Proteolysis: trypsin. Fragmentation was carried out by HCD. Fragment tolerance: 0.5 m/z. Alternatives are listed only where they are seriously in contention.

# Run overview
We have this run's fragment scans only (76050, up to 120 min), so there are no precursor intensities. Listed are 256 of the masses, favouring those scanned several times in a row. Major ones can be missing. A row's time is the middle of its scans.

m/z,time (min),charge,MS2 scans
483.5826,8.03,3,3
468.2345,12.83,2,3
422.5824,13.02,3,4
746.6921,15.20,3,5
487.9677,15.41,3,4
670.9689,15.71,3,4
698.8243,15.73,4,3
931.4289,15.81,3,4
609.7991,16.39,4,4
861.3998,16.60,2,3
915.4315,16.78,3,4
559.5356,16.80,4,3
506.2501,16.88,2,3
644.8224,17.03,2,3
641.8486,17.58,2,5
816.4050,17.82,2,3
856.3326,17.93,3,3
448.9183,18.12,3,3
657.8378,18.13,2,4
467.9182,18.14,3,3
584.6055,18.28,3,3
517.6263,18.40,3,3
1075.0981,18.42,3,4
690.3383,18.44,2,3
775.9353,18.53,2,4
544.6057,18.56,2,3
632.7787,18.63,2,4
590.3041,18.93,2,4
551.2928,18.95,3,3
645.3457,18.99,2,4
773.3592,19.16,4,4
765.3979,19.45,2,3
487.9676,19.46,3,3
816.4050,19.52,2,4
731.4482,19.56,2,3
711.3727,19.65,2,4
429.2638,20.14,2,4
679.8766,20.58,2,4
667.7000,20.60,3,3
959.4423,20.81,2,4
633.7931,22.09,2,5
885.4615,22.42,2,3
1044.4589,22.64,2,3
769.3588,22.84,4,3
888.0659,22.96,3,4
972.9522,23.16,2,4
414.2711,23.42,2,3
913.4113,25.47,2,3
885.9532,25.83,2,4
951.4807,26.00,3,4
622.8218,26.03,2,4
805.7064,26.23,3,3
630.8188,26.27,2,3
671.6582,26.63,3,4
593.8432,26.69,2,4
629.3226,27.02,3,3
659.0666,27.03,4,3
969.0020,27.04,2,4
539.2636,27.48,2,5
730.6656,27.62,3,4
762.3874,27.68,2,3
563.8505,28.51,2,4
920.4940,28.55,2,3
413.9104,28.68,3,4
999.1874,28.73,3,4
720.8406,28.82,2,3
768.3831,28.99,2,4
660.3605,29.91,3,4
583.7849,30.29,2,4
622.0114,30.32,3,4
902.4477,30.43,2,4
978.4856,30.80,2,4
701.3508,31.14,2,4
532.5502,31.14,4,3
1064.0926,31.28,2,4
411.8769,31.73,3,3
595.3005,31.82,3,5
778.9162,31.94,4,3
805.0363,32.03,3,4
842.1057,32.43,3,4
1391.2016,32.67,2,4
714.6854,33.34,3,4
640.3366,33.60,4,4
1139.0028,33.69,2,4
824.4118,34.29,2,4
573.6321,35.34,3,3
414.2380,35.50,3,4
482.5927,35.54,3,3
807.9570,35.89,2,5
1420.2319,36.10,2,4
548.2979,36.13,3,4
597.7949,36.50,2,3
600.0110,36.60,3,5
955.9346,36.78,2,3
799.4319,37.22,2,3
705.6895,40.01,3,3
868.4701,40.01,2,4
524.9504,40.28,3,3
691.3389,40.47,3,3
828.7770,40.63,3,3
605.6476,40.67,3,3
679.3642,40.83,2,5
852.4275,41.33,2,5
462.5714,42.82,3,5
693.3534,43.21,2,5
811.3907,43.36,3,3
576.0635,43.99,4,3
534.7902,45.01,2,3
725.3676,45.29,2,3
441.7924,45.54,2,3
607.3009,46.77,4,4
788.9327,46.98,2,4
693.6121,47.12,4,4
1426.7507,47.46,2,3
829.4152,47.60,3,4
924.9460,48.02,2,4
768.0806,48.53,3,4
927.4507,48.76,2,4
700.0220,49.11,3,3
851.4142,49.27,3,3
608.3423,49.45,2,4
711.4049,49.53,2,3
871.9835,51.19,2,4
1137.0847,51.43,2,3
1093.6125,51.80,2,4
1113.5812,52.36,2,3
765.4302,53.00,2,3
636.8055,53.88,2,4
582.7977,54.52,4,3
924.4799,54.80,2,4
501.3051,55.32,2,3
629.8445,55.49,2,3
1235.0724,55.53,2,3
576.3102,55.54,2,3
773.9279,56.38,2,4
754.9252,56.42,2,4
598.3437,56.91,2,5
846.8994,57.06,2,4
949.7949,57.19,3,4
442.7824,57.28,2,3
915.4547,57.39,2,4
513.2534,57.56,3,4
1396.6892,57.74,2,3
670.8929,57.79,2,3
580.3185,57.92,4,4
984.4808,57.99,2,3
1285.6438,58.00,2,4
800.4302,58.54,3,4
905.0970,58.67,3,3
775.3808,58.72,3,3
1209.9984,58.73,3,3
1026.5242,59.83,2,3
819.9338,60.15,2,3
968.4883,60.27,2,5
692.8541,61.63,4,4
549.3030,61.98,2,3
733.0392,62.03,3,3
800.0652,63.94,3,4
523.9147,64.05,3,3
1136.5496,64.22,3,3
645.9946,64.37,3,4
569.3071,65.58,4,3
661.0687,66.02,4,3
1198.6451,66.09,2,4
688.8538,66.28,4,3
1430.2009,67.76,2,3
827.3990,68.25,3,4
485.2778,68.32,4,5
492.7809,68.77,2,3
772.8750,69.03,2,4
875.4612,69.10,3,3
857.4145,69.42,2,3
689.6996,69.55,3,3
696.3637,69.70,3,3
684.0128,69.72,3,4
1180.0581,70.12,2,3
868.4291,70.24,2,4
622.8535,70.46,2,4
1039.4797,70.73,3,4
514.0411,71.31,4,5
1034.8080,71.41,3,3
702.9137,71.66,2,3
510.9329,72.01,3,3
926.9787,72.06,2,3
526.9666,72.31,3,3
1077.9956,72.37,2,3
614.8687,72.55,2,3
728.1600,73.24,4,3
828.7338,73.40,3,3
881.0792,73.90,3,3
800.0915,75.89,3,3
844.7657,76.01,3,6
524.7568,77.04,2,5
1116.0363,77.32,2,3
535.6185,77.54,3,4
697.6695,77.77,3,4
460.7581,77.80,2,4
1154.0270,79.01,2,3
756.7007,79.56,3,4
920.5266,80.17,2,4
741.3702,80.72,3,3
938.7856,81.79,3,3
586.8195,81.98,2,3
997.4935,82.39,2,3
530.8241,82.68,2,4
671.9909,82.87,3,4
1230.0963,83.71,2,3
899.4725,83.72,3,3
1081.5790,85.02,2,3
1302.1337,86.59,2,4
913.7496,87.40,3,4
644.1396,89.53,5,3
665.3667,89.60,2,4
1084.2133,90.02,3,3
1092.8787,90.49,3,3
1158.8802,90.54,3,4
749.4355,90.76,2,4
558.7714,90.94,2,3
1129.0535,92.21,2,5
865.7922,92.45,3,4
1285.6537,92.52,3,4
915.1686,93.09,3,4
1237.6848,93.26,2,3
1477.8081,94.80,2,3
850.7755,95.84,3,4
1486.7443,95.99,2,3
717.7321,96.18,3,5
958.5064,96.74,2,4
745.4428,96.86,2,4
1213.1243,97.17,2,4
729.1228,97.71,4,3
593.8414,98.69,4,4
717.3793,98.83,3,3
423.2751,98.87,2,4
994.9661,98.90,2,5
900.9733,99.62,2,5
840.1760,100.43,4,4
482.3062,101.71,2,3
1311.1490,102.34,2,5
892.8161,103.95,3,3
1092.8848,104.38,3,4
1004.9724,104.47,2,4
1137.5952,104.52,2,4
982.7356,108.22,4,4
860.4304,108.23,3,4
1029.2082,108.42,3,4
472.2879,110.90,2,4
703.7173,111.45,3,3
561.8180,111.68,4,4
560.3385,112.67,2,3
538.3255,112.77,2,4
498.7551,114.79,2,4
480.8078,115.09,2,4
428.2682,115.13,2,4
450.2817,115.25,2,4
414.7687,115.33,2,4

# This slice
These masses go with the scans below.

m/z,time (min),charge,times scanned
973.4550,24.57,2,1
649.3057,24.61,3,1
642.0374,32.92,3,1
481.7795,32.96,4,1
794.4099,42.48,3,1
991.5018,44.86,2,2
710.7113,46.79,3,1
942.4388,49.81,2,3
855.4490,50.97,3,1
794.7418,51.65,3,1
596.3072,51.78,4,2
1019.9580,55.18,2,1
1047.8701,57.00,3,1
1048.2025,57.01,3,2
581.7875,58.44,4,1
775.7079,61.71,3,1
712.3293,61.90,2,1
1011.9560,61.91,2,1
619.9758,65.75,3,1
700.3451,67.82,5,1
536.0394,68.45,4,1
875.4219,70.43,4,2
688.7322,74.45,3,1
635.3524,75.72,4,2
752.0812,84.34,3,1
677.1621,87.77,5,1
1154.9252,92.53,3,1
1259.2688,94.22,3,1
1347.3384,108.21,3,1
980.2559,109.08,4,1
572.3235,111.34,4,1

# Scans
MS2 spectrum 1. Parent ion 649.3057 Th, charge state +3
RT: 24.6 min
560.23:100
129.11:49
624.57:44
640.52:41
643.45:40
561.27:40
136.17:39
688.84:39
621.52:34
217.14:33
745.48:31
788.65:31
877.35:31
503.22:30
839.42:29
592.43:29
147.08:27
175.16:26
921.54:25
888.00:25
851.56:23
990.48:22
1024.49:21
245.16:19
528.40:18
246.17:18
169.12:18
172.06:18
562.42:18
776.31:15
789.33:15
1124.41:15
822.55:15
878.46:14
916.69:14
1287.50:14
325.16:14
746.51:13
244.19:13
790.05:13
Suggested sequence: NGPTSLASGHFTGSNVEDR (prob. 99%)
Fragment matches:
172.06  b(2)+
175.16  y(1)+
560.23  y(16)+++
592.43  y(17)+++
643.45  precursor-H2O+++
688.84  y(13)++
745.48  y(14)++
776.31  y(7)+
788.65  y(15)++
839.42  y(16)++
877.35  y(8)+
878.46  y(8)+ isotope
888.00  y(17)++
916.69  y(18)++
1024.49  y(9)+
1287.50  y(12)-H2O+

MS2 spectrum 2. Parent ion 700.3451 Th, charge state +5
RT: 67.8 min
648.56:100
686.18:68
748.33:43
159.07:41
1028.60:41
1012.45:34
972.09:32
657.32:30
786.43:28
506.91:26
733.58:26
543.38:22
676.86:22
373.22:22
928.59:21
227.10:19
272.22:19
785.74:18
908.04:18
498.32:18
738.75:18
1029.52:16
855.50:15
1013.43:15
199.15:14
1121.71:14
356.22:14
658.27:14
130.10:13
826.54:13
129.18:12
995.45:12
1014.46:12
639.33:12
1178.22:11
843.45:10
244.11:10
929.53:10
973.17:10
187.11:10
Suggested sequence: HSEYNPSSTERLHLYQIWIMPEENGITPR (prob. 90%)
Fragment matches:
159.07  W immonium
187.11  y(3)++
272.22  y(2)+
356.22  y(3)-NH3+
373.22  y(3)+
506.91  y(9)++
543.38  y(5)+
639.33  y(6)-H2O+
648.56  b(16)+++
657.32  y(6)+
658.27  y(6)+ isotope
686.18  b(17)+++
748.33  b(18)+++
785.74  b(19)+++
786.43  y(7)+
826.54  b(14)++
908.04  b(15)++
972.09  b(16)++
995.45  y(9)-NH3+
1012.45  y(9)+
1013.43  y(9)+ isotope
1028.60  b(17)++
1121.71  b(18)++
1178.22  b(19)++

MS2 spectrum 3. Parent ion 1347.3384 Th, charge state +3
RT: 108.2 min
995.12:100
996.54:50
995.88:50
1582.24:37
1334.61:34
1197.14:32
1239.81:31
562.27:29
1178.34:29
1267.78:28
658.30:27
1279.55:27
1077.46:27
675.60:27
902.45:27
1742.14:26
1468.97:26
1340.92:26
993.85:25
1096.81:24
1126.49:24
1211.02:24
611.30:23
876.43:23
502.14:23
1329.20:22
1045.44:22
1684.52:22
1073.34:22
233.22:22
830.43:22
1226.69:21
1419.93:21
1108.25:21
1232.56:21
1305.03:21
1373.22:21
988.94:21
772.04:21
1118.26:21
Suggested sequence: TAEM[Oxidation]LLGEQENVGWIDFVPGENAETLIEKYNAQLAK picked at isotope +3 (prob. 55%)
Fragment matches:
562.27  b(5)+
995.12  y(18)++
1073.34  b(19)++
1118.26  y(20)++
1197.14  y(32)+++
1232.56  b(11)+

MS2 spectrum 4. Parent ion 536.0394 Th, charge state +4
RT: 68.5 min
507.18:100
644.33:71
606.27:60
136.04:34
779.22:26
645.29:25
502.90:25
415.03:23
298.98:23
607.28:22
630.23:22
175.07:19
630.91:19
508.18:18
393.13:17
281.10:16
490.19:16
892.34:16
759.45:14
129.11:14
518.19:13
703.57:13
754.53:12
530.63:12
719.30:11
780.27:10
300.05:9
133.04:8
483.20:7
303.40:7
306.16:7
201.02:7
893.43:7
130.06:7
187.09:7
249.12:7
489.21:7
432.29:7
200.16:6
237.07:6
Suggested sequence: QFRLVPKQFDYLVNSMR (prob. 99%)
Fragment matches:
136.04  Y immonium
175.07  y(1)+
306.16  y(2)+
393.13  y(3)+
432.29  b(3)+
489.21  y(4)-H2O+
507.18  y(4)+
508.18  y(4)+ isotope
606.27  y(5)+
607.28  y(5)+ isotope
630.23  b(10)++
644.33  b(5)+
645.29  b(5)+ isotope
719.30  y(6)+
759.45  b(12)-H2O++

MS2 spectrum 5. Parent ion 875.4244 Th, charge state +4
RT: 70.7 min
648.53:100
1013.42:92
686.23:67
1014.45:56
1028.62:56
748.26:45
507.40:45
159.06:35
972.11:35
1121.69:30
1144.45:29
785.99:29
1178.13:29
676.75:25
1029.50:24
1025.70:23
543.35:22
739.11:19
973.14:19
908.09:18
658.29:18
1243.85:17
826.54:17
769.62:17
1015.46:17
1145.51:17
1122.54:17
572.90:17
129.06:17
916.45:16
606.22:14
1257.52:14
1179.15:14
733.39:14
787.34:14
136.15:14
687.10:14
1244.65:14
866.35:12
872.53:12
Compared with scan 2, this peptide measures about 0.98 Da heavier. The peaks in common include scan 2's b(17)++, b(17)+++, b(18)++, b(18)+++, b(19)++, b(19)+++, y(5)+ and y(9)++.
Suggested sequence: HSEYNPSSTERLHLYQIWIMPEEN[Deamidated]GITPR (prob. 98%)
Fragment matches:
136.15  Y immonium
159.06  W immonium
507.40  y(9)++
543.35  y(5)+
572.90  y(10)++
648.53  b(16)+++
658.29  y(6)+
686.23  b(17)+++
748.26  b(18)+++
785.99  b(19)+++
787.34  y(7)+
826.54  b(14)++
908.09  b(15)++
916.45  y(8)+
972.11  b(16)++
1013.42  y(9)+
1014.45  y(9)+ isotope
1028.62  b(17)++
1121.69  b(18)++
1144.45  y(10)+
1145.51  y(10)+ isotope
1178.13  b(19)++
1243.85  b(20)++
1257.52  y(11)+

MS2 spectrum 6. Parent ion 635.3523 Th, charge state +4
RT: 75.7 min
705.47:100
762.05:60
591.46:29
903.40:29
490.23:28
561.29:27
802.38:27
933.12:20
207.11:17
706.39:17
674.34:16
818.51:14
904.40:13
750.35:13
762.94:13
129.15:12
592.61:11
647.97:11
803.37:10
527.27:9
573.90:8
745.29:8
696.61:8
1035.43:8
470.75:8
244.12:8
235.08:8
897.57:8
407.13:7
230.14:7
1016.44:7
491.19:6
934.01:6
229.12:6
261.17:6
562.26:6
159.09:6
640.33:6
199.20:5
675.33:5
Suggested sequence: KN[Deamidated]GLRVTPADQIDIITGALAGTANK (prob. 85%)
Fragment matches:
129.15  y(1)-H2O+
261.17  y(2)+
470.75  b(13)+++
490.23  y(5)+
491.19  y(5)+ isotope
527.27  b(10)++
561.29  y(6)+
562.26  y(6)+ isotope
591.46  b(11)++
647.97  b(12)++
674.34  y(7)+
675.33  y(7)+ isotope
705.47  b(13)++
745.29  y(8)+
762.05  b(14)++
802.38  y(9)+
803.37  y(9)+ isotope
818.51  b(15)++
897.57  b(17)++
903.40  y(10)+
904.40  y(10)+ isotope
933.12  b(18)++
1016.44  y(11)+
1035.43  b(10)-H2O+

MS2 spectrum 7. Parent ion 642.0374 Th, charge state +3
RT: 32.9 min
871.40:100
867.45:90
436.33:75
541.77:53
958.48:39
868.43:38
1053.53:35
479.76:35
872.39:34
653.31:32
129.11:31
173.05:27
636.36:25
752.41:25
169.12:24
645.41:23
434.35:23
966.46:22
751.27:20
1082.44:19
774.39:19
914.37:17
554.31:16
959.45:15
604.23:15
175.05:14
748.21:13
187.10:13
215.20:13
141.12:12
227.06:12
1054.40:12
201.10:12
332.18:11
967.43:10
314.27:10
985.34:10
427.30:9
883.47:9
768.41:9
Suggested sequence: ANRVLVVDVSPETQLKR (prob. 99%)
Fragment matches:
175.05  y(1)+
434.35  b(8)++
436.33  y(7)++
479.76  y(8)++
554.31  b(5)+
645.41  y(5)+
653.31  b(6)+
752.41  b(7)+
774.39  y(6)+
867.45  b(8)+
868.43  b(8)+ isotope
871.40  y(7)+
872.39  y(7)+ isotope
958.48  y(8)+
959.45  y(8)+ isotope
966.46  b(9)+
967.43  b(9)+ isotope
1053.53  b(10)+
1054.40  b(10)+ isotope

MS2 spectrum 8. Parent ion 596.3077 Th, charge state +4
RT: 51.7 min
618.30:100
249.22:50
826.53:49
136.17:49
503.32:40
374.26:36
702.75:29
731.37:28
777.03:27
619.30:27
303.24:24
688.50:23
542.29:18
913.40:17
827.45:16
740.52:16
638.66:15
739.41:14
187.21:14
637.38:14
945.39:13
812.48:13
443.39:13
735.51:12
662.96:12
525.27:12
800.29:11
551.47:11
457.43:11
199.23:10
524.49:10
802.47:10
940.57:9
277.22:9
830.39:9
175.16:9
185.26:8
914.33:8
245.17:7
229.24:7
Suggested sequence: YIN[Deamidated]DRHLPDKAIDVIDEAGAR (prob. 75%); alternatively YINDR[Deamidated]HLPDKAIDVIDEAGAR (prob. 15%)
Fragment matches (first sequence):
136.17  Y immonium
175.16  y(1)+
229.24  y(2)-NH3+
249.22  a(2)+
277.22  b(2)+
303.24  y(3)+
374.26  y(4)+
457.43  b(7)++
503.32  y(5)+
551.47  b(14)+++
618.30  y(6)+
619.30  y(6)+ isotope
662.96  b(11)++
731.37  y(7)+
735.51  y(14)++
740.52  y(20)+++
777.03  b(13)++
800.29  b(6)+
812.48  y(8)-H2O+
826.53  b(14)++
830.39  y(8)+
913.40  b(7)+
914.33  b(7)+ isotope
940.57  b(16)++
945.39  y(9)+

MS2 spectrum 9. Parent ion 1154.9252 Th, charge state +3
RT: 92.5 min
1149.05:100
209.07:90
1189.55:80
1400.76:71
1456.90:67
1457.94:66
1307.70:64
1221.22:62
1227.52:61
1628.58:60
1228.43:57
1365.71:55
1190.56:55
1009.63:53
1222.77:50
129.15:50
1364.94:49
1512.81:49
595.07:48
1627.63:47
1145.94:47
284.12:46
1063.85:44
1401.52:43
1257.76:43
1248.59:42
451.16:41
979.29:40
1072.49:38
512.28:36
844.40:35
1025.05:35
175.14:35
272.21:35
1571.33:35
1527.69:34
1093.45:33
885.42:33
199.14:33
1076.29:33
Suggested sequence: HAIEVLADVEEISFNFFHSEDVVRHPVVAR picked at isotope +1 (prob. 20%); alternatively HAIEVLADVEEISFN[Deamidated]FFHSEDVVRHPVVAR (prob. 15%)
Fragment matches (first sequence):
175.14  y(1)+
209.07  b(2)+
451.16  b(4)+
1072.49  y(18)++
1093.45  b(19)++
1257.76  y(21)++
1364.94  y(23)++
1456.90  y(25)++
1627.63  y(28)++

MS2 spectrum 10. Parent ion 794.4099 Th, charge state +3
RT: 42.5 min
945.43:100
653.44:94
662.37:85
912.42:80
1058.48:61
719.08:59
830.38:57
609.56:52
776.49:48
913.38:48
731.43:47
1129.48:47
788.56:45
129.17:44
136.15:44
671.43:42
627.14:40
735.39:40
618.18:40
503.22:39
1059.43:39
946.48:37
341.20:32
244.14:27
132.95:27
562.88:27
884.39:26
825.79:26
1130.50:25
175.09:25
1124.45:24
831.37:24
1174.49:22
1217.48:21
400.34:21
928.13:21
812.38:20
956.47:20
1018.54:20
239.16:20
Suggested sequence: YINDRHLPDKAIDVIDEAGAR (prob. 99%)
Fragment matches:
136.15  Y immonium
175.09  y(1)+
400.34  b(6)++
503.22  y(5)+
562.88  b(9)++
618.18  y(6)+
627.14  b(10)++ or b(16)+++
653.44  b(11)-H2O++
662.37  b(11)++ or b(5)+
719.08  b(12)++
731.43  y(7)+
735.39  y(14)++
776.49  b(13)++
788.56  precursor-H2O+++
812.38  y(8)-H2O+
825.79  b(14)++
830.38  y(8)+
831.37  y(8)+ isotope
884.39  a(7)+
912.42  b(7)+
913.38  b(7)+ isotope
945.43  y(9)+
946.48  y(9)+ isotope
1058.48  y(10)+
1059.43  y(10)+ isotope
1124.45  b(9)+
1129.48  y(11)+
1130.50  y(11)+ isotope

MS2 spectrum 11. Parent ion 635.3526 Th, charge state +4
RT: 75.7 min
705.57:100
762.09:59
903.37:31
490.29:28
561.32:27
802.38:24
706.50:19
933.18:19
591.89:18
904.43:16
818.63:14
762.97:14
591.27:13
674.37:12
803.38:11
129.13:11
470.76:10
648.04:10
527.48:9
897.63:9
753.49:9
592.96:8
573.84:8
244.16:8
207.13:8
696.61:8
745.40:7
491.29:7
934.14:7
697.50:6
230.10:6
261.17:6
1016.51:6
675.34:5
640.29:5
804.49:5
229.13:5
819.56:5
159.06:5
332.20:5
The same precursor as scan 6 and at about the same time. The peaks in common include scan 6's y(2)+, y(5)+, y(6)+, y(7)+, y(8)+, y(9)+, y(10)+ and y(11)+.
Suggested sequence: KN[Deamidated]GLRVTPADQIDIITGALAGTANK (prob. 85%)
Fragment matches:
129.13  y(1)-H2O+
244.16  b(2)+
261.17  y(2)+
332.20  y(3)+
470.76  b(13)+++
490.29  y(5)+
491.29  y(5)+ isotope
527.48  b(10)++
561.32  y(6)+
591.27  b(11)++
648.04  b(12)++
674.37  y(7)+
675.34  y(7)+ isotope
705.57  b(13)++
745.40  y(8)+
762.09  b(14)++
802.38  y(9)+
803.38  y(9)+ isotope
818.63  b(15)++
897.63  b(17)++
903.37  y(10)+
904.43  y(10)+ isotope
933.18  b(18)++
1016.51  y(11)+

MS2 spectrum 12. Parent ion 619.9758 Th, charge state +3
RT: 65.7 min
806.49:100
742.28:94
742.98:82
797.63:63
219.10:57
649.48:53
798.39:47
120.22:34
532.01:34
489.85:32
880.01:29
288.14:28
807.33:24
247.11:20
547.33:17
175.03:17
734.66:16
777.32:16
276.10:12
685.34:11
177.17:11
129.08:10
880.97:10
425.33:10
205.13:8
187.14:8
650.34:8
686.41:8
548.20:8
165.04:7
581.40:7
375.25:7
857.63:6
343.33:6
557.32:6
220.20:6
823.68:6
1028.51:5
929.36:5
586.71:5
Suggested sequence: VFQGEGFDEYLREIR (prob. 99%)
Fragment matches:
120.22  F immonium
175.03  y(1)+
219.10  a(2)+
247.11  b(2)+
288.14  y(2)+
375.25  b(3)+
425.33  y(6)++
489.85  y(7)++
547.33  y(8)++
586.71  b(10)++
649.48  y(10)++
742.28  y(12)++
777.32  b(13)-NH3++ or b(13)-H2O++
806.49  y(13)++
880.01  y(14)++

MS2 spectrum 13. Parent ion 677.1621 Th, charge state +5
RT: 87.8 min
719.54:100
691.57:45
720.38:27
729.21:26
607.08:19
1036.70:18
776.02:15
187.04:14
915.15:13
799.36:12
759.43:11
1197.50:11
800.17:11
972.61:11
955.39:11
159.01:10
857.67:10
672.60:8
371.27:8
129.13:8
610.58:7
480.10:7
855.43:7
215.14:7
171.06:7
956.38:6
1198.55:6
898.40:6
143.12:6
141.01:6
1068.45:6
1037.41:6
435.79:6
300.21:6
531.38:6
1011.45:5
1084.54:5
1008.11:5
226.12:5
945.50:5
Suggested sequence: GEEVDRIVGLEIGADDYIPKPFNPRELLAR (prob. 90%)
Fragment matches:
159.01  a(2)+
187.04  b(2)+
607.08  y(10)++
610.58  y(15)+++
672.60  y(17)+++
691.57  y(18)+++
719.54  y(12)++
729.21  y(19)+++
776.02  y(13)++
799.36  b(7)+
857.67  y(14)++
898.40  b(8)+
915.15  y(15)++
955.39  b(9)+
956.38  b(9)+ isotope
972.61  y(16)++
1008.11  y(17)++
1036.70  y(18)++
1068.45  b(10)+
1197.50  b(11)+
1198.55  b(11)+ isotope

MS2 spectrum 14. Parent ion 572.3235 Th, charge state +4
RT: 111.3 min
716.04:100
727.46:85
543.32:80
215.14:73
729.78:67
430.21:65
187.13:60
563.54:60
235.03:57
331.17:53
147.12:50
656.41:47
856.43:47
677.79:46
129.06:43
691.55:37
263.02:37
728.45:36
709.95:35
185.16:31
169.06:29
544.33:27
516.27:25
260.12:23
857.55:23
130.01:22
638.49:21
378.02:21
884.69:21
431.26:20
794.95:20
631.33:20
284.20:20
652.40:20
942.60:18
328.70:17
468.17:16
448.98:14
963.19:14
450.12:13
Suggested sequence: no reliable match

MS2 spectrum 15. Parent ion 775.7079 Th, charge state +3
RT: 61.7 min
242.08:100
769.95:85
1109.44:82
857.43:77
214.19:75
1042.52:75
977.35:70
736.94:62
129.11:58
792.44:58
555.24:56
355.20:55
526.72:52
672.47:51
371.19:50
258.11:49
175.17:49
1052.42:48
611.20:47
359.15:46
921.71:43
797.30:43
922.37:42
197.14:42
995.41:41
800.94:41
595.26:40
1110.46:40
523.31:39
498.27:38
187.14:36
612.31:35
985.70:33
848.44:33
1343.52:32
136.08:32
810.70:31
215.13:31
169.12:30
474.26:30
Suggested sequence: QLLQELQESFGGPTGEHN[Deamidated]SPR (prob. 98%)
Fragment matches:
169.12  b(3)-H2O++
175.17  y(1)+
214.19  a(2)+
242.08  b(2)+
355.20  b(3)+
359.15  y(3)+
474.26  y(4)+
498.27  y(9)++
526.72  y(10)++
555.24  y(11)++
595.26  b(5)-NH3+
611.20  y(5)+
672.47  y(13)++
736.94  y(14)++
769.95  precursor-H2O+++
797.30  y(7)+
800.94  y(15)++
857.43  y(16)++
921.71  y(17)++
985.70  y(18)++
995.41  y(9)+
1042.52  y(19)++
1052.42  y(10)+
1109.44  y(11)+
1110.46  y(11)+ isotope
1343.52  y(13)+

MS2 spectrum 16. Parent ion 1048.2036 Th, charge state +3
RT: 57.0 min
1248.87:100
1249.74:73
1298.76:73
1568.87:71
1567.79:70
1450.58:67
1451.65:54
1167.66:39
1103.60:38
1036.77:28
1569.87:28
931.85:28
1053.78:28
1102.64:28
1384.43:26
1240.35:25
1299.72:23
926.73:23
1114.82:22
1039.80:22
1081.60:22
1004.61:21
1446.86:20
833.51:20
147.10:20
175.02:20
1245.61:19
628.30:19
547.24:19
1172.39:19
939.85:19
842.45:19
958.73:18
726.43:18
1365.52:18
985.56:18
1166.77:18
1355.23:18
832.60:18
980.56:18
Suggested sequence: not identified

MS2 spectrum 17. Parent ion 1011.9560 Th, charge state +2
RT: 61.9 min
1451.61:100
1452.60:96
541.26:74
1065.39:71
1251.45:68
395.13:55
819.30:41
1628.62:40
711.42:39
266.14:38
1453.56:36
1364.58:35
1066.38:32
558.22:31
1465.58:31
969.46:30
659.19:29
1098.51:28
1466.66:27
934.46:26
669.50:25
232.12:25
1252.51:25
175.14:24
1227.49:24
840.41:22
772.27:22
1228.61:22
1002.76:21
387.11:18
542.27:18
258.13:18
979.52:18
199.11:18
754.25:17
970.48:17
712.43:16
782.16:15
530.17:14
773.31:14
Suggested sequence: AGHEYTLWMDGEEVMVR (prob. 99%)
Fragment matches:
175.14  y(1)+
266.14  b(3)+
387.11  y(3)-H2O+
395.13  b(4)+
530.17  a(5)+
558.22  b(5)+
659.19  b(6)+
754.25  b(7)-H2O+
772.27  b(7)+
819.30  y(7)+
934.46  y(8)+
1002.76  precursor-H2O++
1065.39  y(9)+
1066.38  y(9)+ isotope
1251.45  y(10)+
1252.51  y(10)+ isotope
1364.58  y(11)+
1465.58  y(12)+
1466.66  y(12)+ isotope
1628.62  y(13)+

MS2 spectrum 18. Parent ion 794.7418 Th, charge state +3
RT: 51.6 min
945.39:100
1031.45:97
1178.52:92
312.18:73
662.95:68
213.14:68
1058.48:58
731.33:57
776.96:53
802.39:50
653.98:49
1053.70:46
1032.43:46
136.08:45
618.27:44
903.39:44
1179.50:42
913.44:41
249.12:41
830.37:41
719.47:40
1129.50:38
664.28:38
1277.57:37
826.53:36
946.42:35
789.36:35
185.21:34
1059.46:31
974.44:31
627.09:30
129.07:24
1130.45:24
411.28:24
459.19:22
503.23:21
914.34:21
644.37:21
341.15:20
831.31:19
Relative to scan 10, the neutral mass is about 1.00 Da heavier. The peaks in common include scan 10's b(13)++, y(5)+, y(6)+, y(7)+, y(8)+, y(9)+, y(10)+ and y(11)+.
Suggested sequence: YIN[Deamidated]DRHLPDKAIDVIDEAGAR (prob. 55%); alternatively YINDR[Deamidated]HLPDKAIDVIDEAGAR (prob. 10%)
Fragment matches (first sequence):
136.08  Y immonium
249.12  a(2)+
503.23  y(5)+
618.27  y(6)+
662.95  b(11)++
719.47  b(12)++
731.33  y(7)+
776.96  b(13)++
826.53  b(14)++
830.37  y(8)+
831.31  y(8)+ isotope
913.44  b(7)+
914.34  b(7)+ isotope
945.39  y(9)+
946.42  y(9)+ isotope
1053.70  y(19)++
1058.48  y(10)+
1059.46  y(10)+ isotope
1129.50  y(11)+
1130.45  y(11)+ isotope

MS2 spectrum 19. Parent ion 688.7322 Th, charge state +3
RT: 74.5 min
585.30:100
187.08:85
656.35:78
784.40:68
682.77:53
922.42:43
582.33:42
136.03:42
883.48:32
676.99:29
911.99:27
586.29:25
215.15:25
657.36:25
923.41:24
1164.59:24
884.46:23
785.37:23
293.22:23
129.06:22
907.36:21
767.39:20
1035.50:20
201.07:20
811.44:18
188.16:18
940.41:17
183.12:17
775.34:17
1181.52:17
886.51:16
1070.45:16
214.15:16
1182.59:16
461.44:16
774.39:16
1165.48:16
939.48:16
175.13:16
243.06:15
Suggested sequence: QLEERLGLIEVQAPILSR (prob. 90%)
Fragment matches:
175.13  y(1)+
214.15  a(2)+
293.22  y(5)++
582.33  b(10)-H2O++
585.30  y(5)+
586.29  y(5)+ isotope
656.35  y(6)+
657.36  y(6)+ isotope
682.77  precursor-H2O+++
767.39  y(7)-NH3+
774.39  y(14)-NH3++ or y(14)-H2O++
784.40  y(7)+
785.37  y(7)+ isotope
883.48  y(8)+
911.99  y(16)++
922.42  b(8)-NH3+
923.41  b(8)-NH3+ isotope
939.48  b(8)+
1035.50  b(9)-NH3+
1164.59  b(10)-NH3+
1165.48  b(10)-NH3+ isotope
1181.52  b(10)+

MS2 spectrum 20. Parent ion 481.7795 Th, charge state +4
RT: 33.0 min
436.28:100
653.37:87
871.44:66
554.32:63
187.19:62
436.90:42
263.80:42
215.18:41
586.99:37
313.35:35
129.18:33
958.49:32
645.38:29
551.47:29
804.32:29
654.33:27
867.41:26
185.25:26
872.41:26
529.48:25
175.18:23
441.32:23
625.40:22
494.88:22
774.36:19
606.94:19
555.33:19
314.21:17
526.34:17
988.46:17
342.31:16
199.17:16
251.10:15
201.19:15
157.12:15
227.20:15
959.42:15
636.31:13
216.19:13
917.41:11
Same neutral mass as scan 7, at another charge and at about the same time. Recurring here: that scan's b(6)+, b(8)+, y(1)+, y(5)+, y(6)+, y(7)+, y(7)++ and y(8)+.
Suggested sequence: ANRVLVVDVSPETQLKR (prob. 99%)
Fragment matches:
157.12  y(1)-H2O+
175.18  y(1)+
436.28  y(7)++
441.32  b(4)+
526.34  y(4)-H2O+ or a(5)+
529.48  y(9)++
554.32  b(5)+
555.33  b(5)+ isotope
586.99  y(10)++
625.40  a(6)+
636.31  y(11)++ or b(6)-NH3+
645.38  y(5)+
653.37  b(6)+
654.33  b(6)+ isotope
774.36  y(6)+
867.41  b(8)+
871.44  y(7)+
872.41  y(7)+ isotope
958.49  y(8)+
959.42  y(8)+ isotope

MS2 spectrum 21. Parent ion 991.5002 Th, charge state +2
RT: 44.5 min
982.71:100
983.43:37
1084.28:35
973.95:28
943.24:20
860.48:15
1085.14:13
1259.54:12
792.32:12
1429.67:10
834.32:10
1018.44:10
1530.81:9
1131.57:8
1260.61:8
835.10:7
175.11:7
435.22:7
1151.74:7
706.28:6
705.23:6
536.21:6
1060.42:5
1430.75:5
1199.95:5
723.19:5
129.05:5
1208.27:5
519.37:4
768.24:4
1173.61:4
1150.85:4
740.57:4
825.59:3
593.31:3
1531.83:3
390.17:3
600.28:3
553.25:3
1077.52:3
Suggested sequence: QGEHTGIQLILSGEESQR (prob. 99%)
Fragment matches:
175.11  y(1)+
390.17  y(3)+
435.22  b(4)-NH3+
519.37  y(4)+
536.21  b(5)-NH3+
553.25  b(5)+
593.31  b(6)-NH3+
706.28  b(7)-NH3+
723.19  b(7)+
792.32  y(7)+
834.32  b(8)-NH3+
982.71  precursor-H2O++
983.43  precursor-NH3++
1018.44  y(9)+
1060.42  b(10)-NH3+
1077.52  b(10)+
1131.57  y(10)+
1173.61  b(11)-NH3+
1259.54  y(11)+
1429.67  y(13)+
1430.75  y(13)+ isotope
1530.81  y(14)+
1531.83  y(14)+ isotope

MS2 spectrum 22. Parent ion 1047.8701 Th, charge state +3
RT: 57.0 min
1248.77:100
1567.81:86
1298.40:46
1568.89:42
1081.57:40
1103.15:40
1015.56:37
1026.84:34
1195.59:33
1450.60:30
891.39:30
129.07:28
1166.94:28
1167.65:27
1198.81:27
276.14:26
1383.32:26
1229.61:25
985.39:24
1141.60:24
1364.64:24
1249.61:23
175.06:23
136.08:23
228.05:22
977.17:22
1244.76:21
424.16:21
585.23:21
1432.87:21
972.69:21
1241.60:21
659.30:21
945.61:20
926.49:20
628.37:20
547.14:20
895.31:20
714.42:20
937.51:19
Suggested sequence: TSSTGLVYQVVEAGKGEAPKDSDTVVVNYK (prob. 90%)
Fragment matches:
129.07  y(1)-H2O+
136.08  Y immonium
276.14  b(3)+
424.16  y(3)+
547.14  b(6)+
628.37  b(7)-H2O+
937.51  y(8)+ or b(9)+
985.39  y(28)+++
1103.15  y(21)++ or b(22)++
1166.94  y(22)++
1248.77  y(23)++
1298.40  y(24)++
1364.64  y(12)+
1383.32  y(26)++

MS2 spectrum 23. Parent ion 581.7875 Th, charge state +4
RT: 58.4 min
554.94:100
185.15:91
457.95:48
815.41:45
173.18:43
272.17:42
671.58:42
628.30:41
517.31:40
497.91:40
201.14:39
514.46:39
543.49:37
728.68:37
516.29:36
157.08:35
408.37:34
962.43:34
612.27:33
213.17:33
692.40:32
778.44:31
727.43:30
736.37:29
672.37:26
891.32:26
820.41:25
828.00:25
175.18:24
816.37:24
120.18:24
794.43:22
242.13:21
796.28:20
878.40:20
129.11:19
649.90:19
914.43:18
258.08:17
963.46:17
Against scan 15, this peptide measures about 0.98 Da lighter. The peaks in common include scan 15's b(2)+, y(1)+, y(9)++ and y(11)++.
Suggested sequence: QLLQELQESFGGPTGEHNSPR (prob. 99%)
Fragment matches:
120.18  F immonium
157.08  y(1)-H2O+
175.18  y(1)+
242.13  b(2)+
272.17  y(2)+
497.91  y(9)++
554.94  y(11)++
612.27  b(5)+
628.30  y(12)++
671.58  y(13)++
736.37  y(14)++
796.28  y(7)+

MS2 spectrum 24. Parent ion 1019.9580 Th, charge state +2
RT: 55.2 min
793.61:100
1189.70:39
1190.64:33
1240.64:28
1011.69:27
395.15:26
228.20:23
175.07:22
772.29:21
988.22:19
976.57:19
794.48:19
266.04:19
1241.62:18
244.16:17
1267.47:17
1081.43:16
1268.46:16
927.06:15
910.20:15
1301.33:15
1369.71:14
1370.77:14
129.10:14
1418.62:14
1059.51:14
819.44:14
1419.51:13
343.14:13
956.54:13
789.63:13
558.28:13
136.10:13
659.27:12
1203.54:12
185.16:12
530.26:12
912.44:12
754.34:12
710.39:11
Relative to scan 17, the neutral mass is about 16.00 Da heavier. The peaks in common include scan 17's b(3)+, b(4)+, b(5)+, b(6)+, b(7)+, y(1)+ and y(7)+. Moved by the same mass: that scan's y(9)+ to 1081.43, y(10)+ to 1267.47.
Suggested sequence: AGHEYTLWM[Oxidation]DGEEVMVR (prob. 95%)
Fragment matches:
129.10  b(2)+
136.10  Y immonium
175.07  y(1)+
266.04  b(3)+
395.15  b(4)+
530.26  a(5)+
558.28  b(5)+
659.27  b(6)+
754.34  b(7)-H2O+
772.29  b(7)+
819.44  y(7)+
1081.43  y(9)+
1267.47  y(10)+
1268.46  y(10)+ isotope

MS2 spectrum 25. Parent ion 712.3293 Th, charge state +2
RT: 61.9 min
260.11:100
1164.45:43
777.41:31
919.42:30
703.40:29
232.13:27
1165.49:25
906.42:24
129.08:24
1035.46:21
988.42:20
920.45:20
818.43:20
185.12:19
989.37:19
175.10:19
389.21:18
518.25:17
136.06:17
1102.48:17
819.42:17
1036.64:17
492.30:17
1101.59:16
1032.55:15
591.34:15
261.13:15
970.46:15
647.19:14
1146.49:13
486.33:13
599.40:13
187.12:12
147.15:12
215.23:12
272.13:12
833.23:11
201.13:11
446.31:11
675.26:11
Suggested sequence: MEAGEEM[Oxidation]EQILK (prob. 70%)
Fragment matches:
129.08  y(1)-H2O+
147.15  y(1)+
260.11  y(2)+
261.13  b(2)+
389.21  b(4)+ or y(6)++
518.25  b(5)+ or y(8)++
647.19  b(6)+
703.40  precursor-H2O++
777.41  y(6)+
906.42  y(7)+
1035.46  y(8)+
1036.64  y(8)+ isotope
1146.49  y(10)-NH3+ or b(10)-H2O+
1164.45  b(10)+
1165.49  b(10)+ isotope

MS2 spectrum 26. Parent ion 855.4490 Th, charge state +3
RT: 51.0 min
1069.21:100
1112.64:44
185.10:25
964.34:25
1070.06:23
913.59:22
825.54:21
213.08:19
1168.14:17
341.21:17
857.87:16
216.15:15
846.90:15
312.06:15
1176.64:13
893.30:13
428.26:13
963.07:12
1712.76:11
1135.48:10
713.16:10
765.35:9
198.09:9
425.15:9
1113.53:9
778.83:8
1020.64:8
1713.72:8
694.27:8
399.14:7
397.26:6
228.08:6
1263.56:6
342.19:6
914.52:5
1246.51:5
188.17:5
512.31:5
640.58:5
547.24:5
Suggested sequence: IVQSPDVIPADSEAGRAALAAGGEAAK (prob. 90%)
Fragment matches:
185.10  a(2)+
213.08  b(2)+
341.21  b(3)+
428.26  b(4)+
713.16  y(23)+++
778.83  y(25)-H2O+++
913.59  y(20)++
963.07  y(21)++
1069.21  y(23)++
1112.64  y(24)++
1135.48  b(11)+
1176.64  y(25)++
1712.76  y(19)+
1713.72  y(19)+ isotope

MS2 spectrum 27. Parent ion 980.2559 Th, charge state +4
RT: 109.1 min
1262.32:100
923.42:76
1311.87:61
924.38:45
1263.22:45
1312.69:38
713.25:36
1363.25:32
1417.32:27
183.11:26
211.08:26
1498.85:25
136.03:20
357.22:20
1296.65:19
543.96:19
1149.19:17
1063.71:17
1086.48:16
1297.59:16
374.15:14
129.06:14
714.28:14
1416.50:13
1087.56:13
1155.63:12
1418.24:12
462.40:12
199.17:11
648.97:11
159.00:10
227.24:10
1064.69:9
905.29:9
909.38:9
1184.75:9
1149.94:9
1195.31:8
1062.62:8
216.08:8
Suggested sequence: ILFEVFDENRLTRDDFLGQVDVPLYPLPTENPR (prob. 90%)
Fragment matches:
136.03  Y immonium
199.17  a(2)+
227.24  b(2)+
357.22  y(6)++
374.15  b(3)+
462.40  y(8)++
543.96  y(9)++
648.97  y(11)++
713.25  y(6)+
714.28  y(6)+ isotope
923.42  y(8)+
924.38  y(8)+ isotope
1062.62  b(17)++
1086.48  y(9)+
1087.56  y(9)+ isotope
1262.32  b(21)++
1296.65  y(11)+
1297.59  y(11)+ isotope
1311.87  b(22)++
1416.50  b(24)++

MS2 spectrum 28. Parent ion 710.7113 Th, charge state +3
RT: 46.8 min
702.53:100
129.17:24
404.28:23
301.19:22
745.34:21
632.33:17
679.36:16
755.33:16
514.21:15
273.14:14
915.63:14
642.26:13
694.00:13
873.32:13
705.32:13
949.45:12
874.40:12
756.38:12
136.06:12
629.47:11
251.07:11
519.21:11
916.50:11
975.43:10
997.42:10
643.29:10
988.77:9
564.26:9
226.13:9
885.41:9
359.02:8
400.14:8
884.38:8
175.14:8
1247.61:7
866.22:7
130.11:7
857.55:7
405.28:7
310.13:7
Suggested sequence: HYVELLEGTNTQLLDTRK (prob. 99%)
Fragment matches:
136.06  Y immonium
273.14  a(2)+
301.19  b(2)+
400.14  b(3)+
404.28  y(3)+
405.28  y(3)+ isotope
519.21  y(4)+
629.47  b(11)++
632.33  y(5)+
642.26  b(5)+
679.36  y(12)-H2O++
745.34  y(6)+ or y(13)++
755.33  b(6)+
866.22  y(15)++
873.32  y(7)+
884.38  b(7)+
915.63  y(16)++
997.42  y(17)++

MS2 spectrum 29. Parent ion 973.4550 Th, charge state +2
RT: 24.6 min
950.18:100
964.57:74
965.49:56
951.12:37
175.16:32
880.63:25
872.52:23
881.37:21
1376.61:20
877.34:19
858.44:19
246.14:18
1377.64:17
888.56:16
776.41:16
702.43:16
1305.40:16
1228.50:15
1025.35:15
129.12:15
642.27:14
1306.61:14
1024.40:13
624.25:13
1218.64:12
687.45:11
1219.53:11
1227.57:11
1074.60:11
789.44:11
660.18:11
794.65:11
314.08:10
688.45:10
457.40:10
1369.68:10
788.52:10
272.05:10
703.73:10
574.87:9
Same neutral mass as scan 1, in a different charge state and at about the same time. The peaks in common include that scan's y(1)+, y(7)+, y(8)+ and y(9)+.
Suggested sequence: NGPTSLASGHFTGSNVEDR (prob. 99%)
Fragment matches:
175.16  y(1)+
272.05  y(2)-H2O+
457.40  b(5)+
624.25  b(7)-NH3+
702.43  y(6)-NH3+
776.41  y(7)+
877.34  y(8)+
964.57  precursor-H2O++
1024.40  y(9)+
1218.64  y(11)+
1219.53  y(11)+ isotope
1227.57  b(13)+
1305.40  y(12)+
1376.61  y(13)+
1377.64  y(13)+ isotope

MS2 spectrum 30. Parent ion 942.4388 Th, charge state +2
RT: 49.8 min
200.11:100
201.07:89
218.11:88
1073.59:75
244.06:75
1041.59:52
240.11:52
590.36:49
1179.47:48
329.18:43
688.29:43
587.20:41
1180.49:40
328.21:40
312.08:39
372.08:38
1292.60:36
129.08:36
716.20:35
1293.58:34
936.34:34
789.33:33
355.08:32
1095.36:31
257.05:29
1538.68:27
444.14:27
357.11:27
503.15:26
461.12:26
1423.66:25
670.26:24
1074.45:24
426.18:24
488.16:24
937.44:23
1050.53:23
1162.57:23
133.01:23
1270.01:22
Suggested sequence: VTEKETTFNELMN[Deamidated]QQA (prob. 95%)
Fragment matches:
200.11  y(2)-H2O+
218.11  y(2)+
312.08  b(3)-H2O+
444.14  y(4)-NH3+
461.12  y(4)+
587.20  b(5)+
590.36  b(10)++
670.26  b(6)-H2O+
688.29  b(6)+
789.33  b(7)+
936.34  b(8)+
937.44  b(8)+ isotope
1050.53  b(9)+
1095.36  y(9)+
1162.57  b(10)-NH3+
1179.47  b(10)+
1180.49  b(10)+ isotope
1292.60  b(11)+
1293.58  b(11)+ isotope
1423.66  b(12)+
1538.68  b(13)+

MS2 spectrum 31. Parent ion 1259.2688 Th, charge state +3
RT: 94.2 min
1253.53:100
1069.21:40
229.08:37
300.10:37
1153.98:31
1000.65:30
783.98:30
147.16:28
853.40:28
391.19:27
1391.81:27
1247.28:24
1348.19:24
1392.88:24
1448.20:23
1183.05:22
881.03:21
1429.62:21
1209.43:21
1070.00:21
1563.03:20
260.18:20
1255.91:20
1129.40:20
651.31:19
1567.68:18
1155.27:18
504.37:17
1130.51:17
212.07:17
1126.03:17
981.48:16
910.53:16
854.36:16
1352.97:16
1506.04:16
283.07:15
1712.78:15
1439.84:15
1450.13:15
Suggested sequence: NNASTDYDLSDKSIN[Deamidated]PLGGFVHYGEVTNDFIMLK (prob. 65%); alternatively NNASTDYDLSDKSINPLGGFVHYGEVTNDFIMLK picked at isotope +1 (prob. 10%)
Fragment matches (first sequence):
147.16  y(1)+
212.07  b(2)-NH3+
229.08  b(2)+
260.18  y(2)+
283.07  b(3)-NH3+
300.10  b(3)+
391.19  y(3)+
504.37  y(4)+
651.31  y(5)+
783.98  y(13)++
981.48  y(8)+
1069.21  y(19)++
1129.40  b(31)+++
1183.05  y(21)++
1209.43  y(10)+
1253.53  precursor-H2O+++
1255.91  b(23)++
1348.19  y(24)++
1391.81  y(25)++
1429.62  y(12)+
1439.84  b(27)-H2O++ or y(26)-NH3++
1448.20  y(26)++
1506.04  y(27)++ or b(28)++
1563.03  b(29)++

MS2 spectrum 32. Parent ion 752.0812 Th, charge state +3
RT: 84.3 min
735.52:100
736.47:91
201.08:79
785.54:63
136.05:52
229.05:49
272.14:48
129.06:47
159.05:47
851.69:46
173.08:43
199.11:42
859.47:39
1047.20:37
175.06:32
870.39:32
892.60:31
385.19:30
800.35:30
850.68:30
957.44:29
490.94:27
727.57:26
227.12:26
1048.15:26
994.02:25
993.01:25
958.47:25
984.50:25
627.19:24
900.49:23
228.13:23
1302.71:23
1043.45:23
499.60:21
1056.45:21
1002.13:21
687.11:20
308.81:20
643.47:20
Suggested sequence: MNKEILAVVEAVSNEK[Carbamyl]ALPR (prob. 85%)
Fragment matches:
175.06  y(1)+
229.05  b(2)-NH3+ or y(4)++
272.14  y(2)+
308.81  b(5)++
385.19  y(3)+
499.60  b(9)++
627.19  y(5)+
800.35  b(7)+
870.39  y(7)+
957.44  y(8)+
1056.45  y(9)+

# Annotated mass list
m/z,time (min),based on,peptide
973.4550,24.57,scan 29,NGPTSLASGHFTGSNVEDR
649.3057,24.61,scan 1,NGPTSLASGHFTGSNVEDR
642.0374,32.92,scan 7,ANRVLVVDVSPETQLKR
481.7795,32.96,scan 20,ANRVLVVDVSPETQLKR
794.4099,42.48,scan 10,YINDRHLPDKAIDVIDEAGAR
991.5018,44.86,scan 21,QGEHTGIQLILSGEESQR
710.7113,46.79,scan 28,HYVELLEGTNTQLLDTRK
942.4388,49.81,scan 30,VTEKETTFNELMN[Deamidated]QQA
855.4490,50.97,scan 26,IVQSPDVIPADSEAGRAALAAGGEAAK
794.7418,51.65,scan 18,YIN[Deamidated]DRHLPDKAIDVIDEAGAR (uncertain)
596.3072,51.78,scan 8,YIN[Deamidated]DRHLPDKAIDVIDEAGAR (site uncertain)
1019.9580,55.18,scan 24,AGHEYTLWM[Oxidation]DGEEVMVR
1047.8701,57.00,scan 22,TSSTGLVYQVVEAGKGEAPKDSDTVVVNYK
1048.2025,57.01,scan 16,unassigned
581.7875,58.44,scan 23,QLLQELQESFGGPTGEHNSPR
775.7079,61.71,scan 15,QLLQELQESFGGPTGEHN[Deamidated]SPR
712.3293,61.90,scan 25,MEAGEEM[Oxidation]EQILK (uncertain)
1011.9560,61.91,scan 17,AGHEYTLWMDGEEVMVR
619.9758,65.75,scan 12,VFQGEGFDEYLREIR
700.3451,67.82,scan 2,HSEYNPSSTERLHLYQIWIMPEENGITPR
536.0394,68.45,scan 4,QFRLVPKQFDYLVNSMR
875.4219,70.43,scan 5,HSEYNPSSTERLHLYQIWIMPEEN[Deamidated]GITPR
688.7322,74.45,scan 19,QLEERLGLIEVQAPILSR
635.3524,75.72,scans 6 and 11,KN[Deamidated]GLRVTPADQIDIITGALAGTANK
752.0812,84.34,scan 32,MNKEILAVVEAVSNEK[Carbamyl]ALPR
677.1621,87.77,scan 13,GEEVDRIVGLEIGADDYIPKPFNPRELLAR
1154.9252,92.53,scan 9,HAIEVLADVEEISFNFFHSEDVVRHPVVAR picked at isotope +1 (only a guess)
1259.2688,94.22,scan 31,NNASTDYDLSDKSIN[Deamidated]PLGGFVHYGEVTNDFIMLK (uncertain)
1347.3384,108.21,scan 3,TAEM[Oxidation]LLGEQENVGWIDFVPGENAETLIEKYNAQLAK picked at isotope +3 (uncertain)
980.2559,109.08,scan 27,ILFEVFDENRLTRDDFLGQVDVPLYPLPTENPR
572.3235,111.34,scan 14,unassigned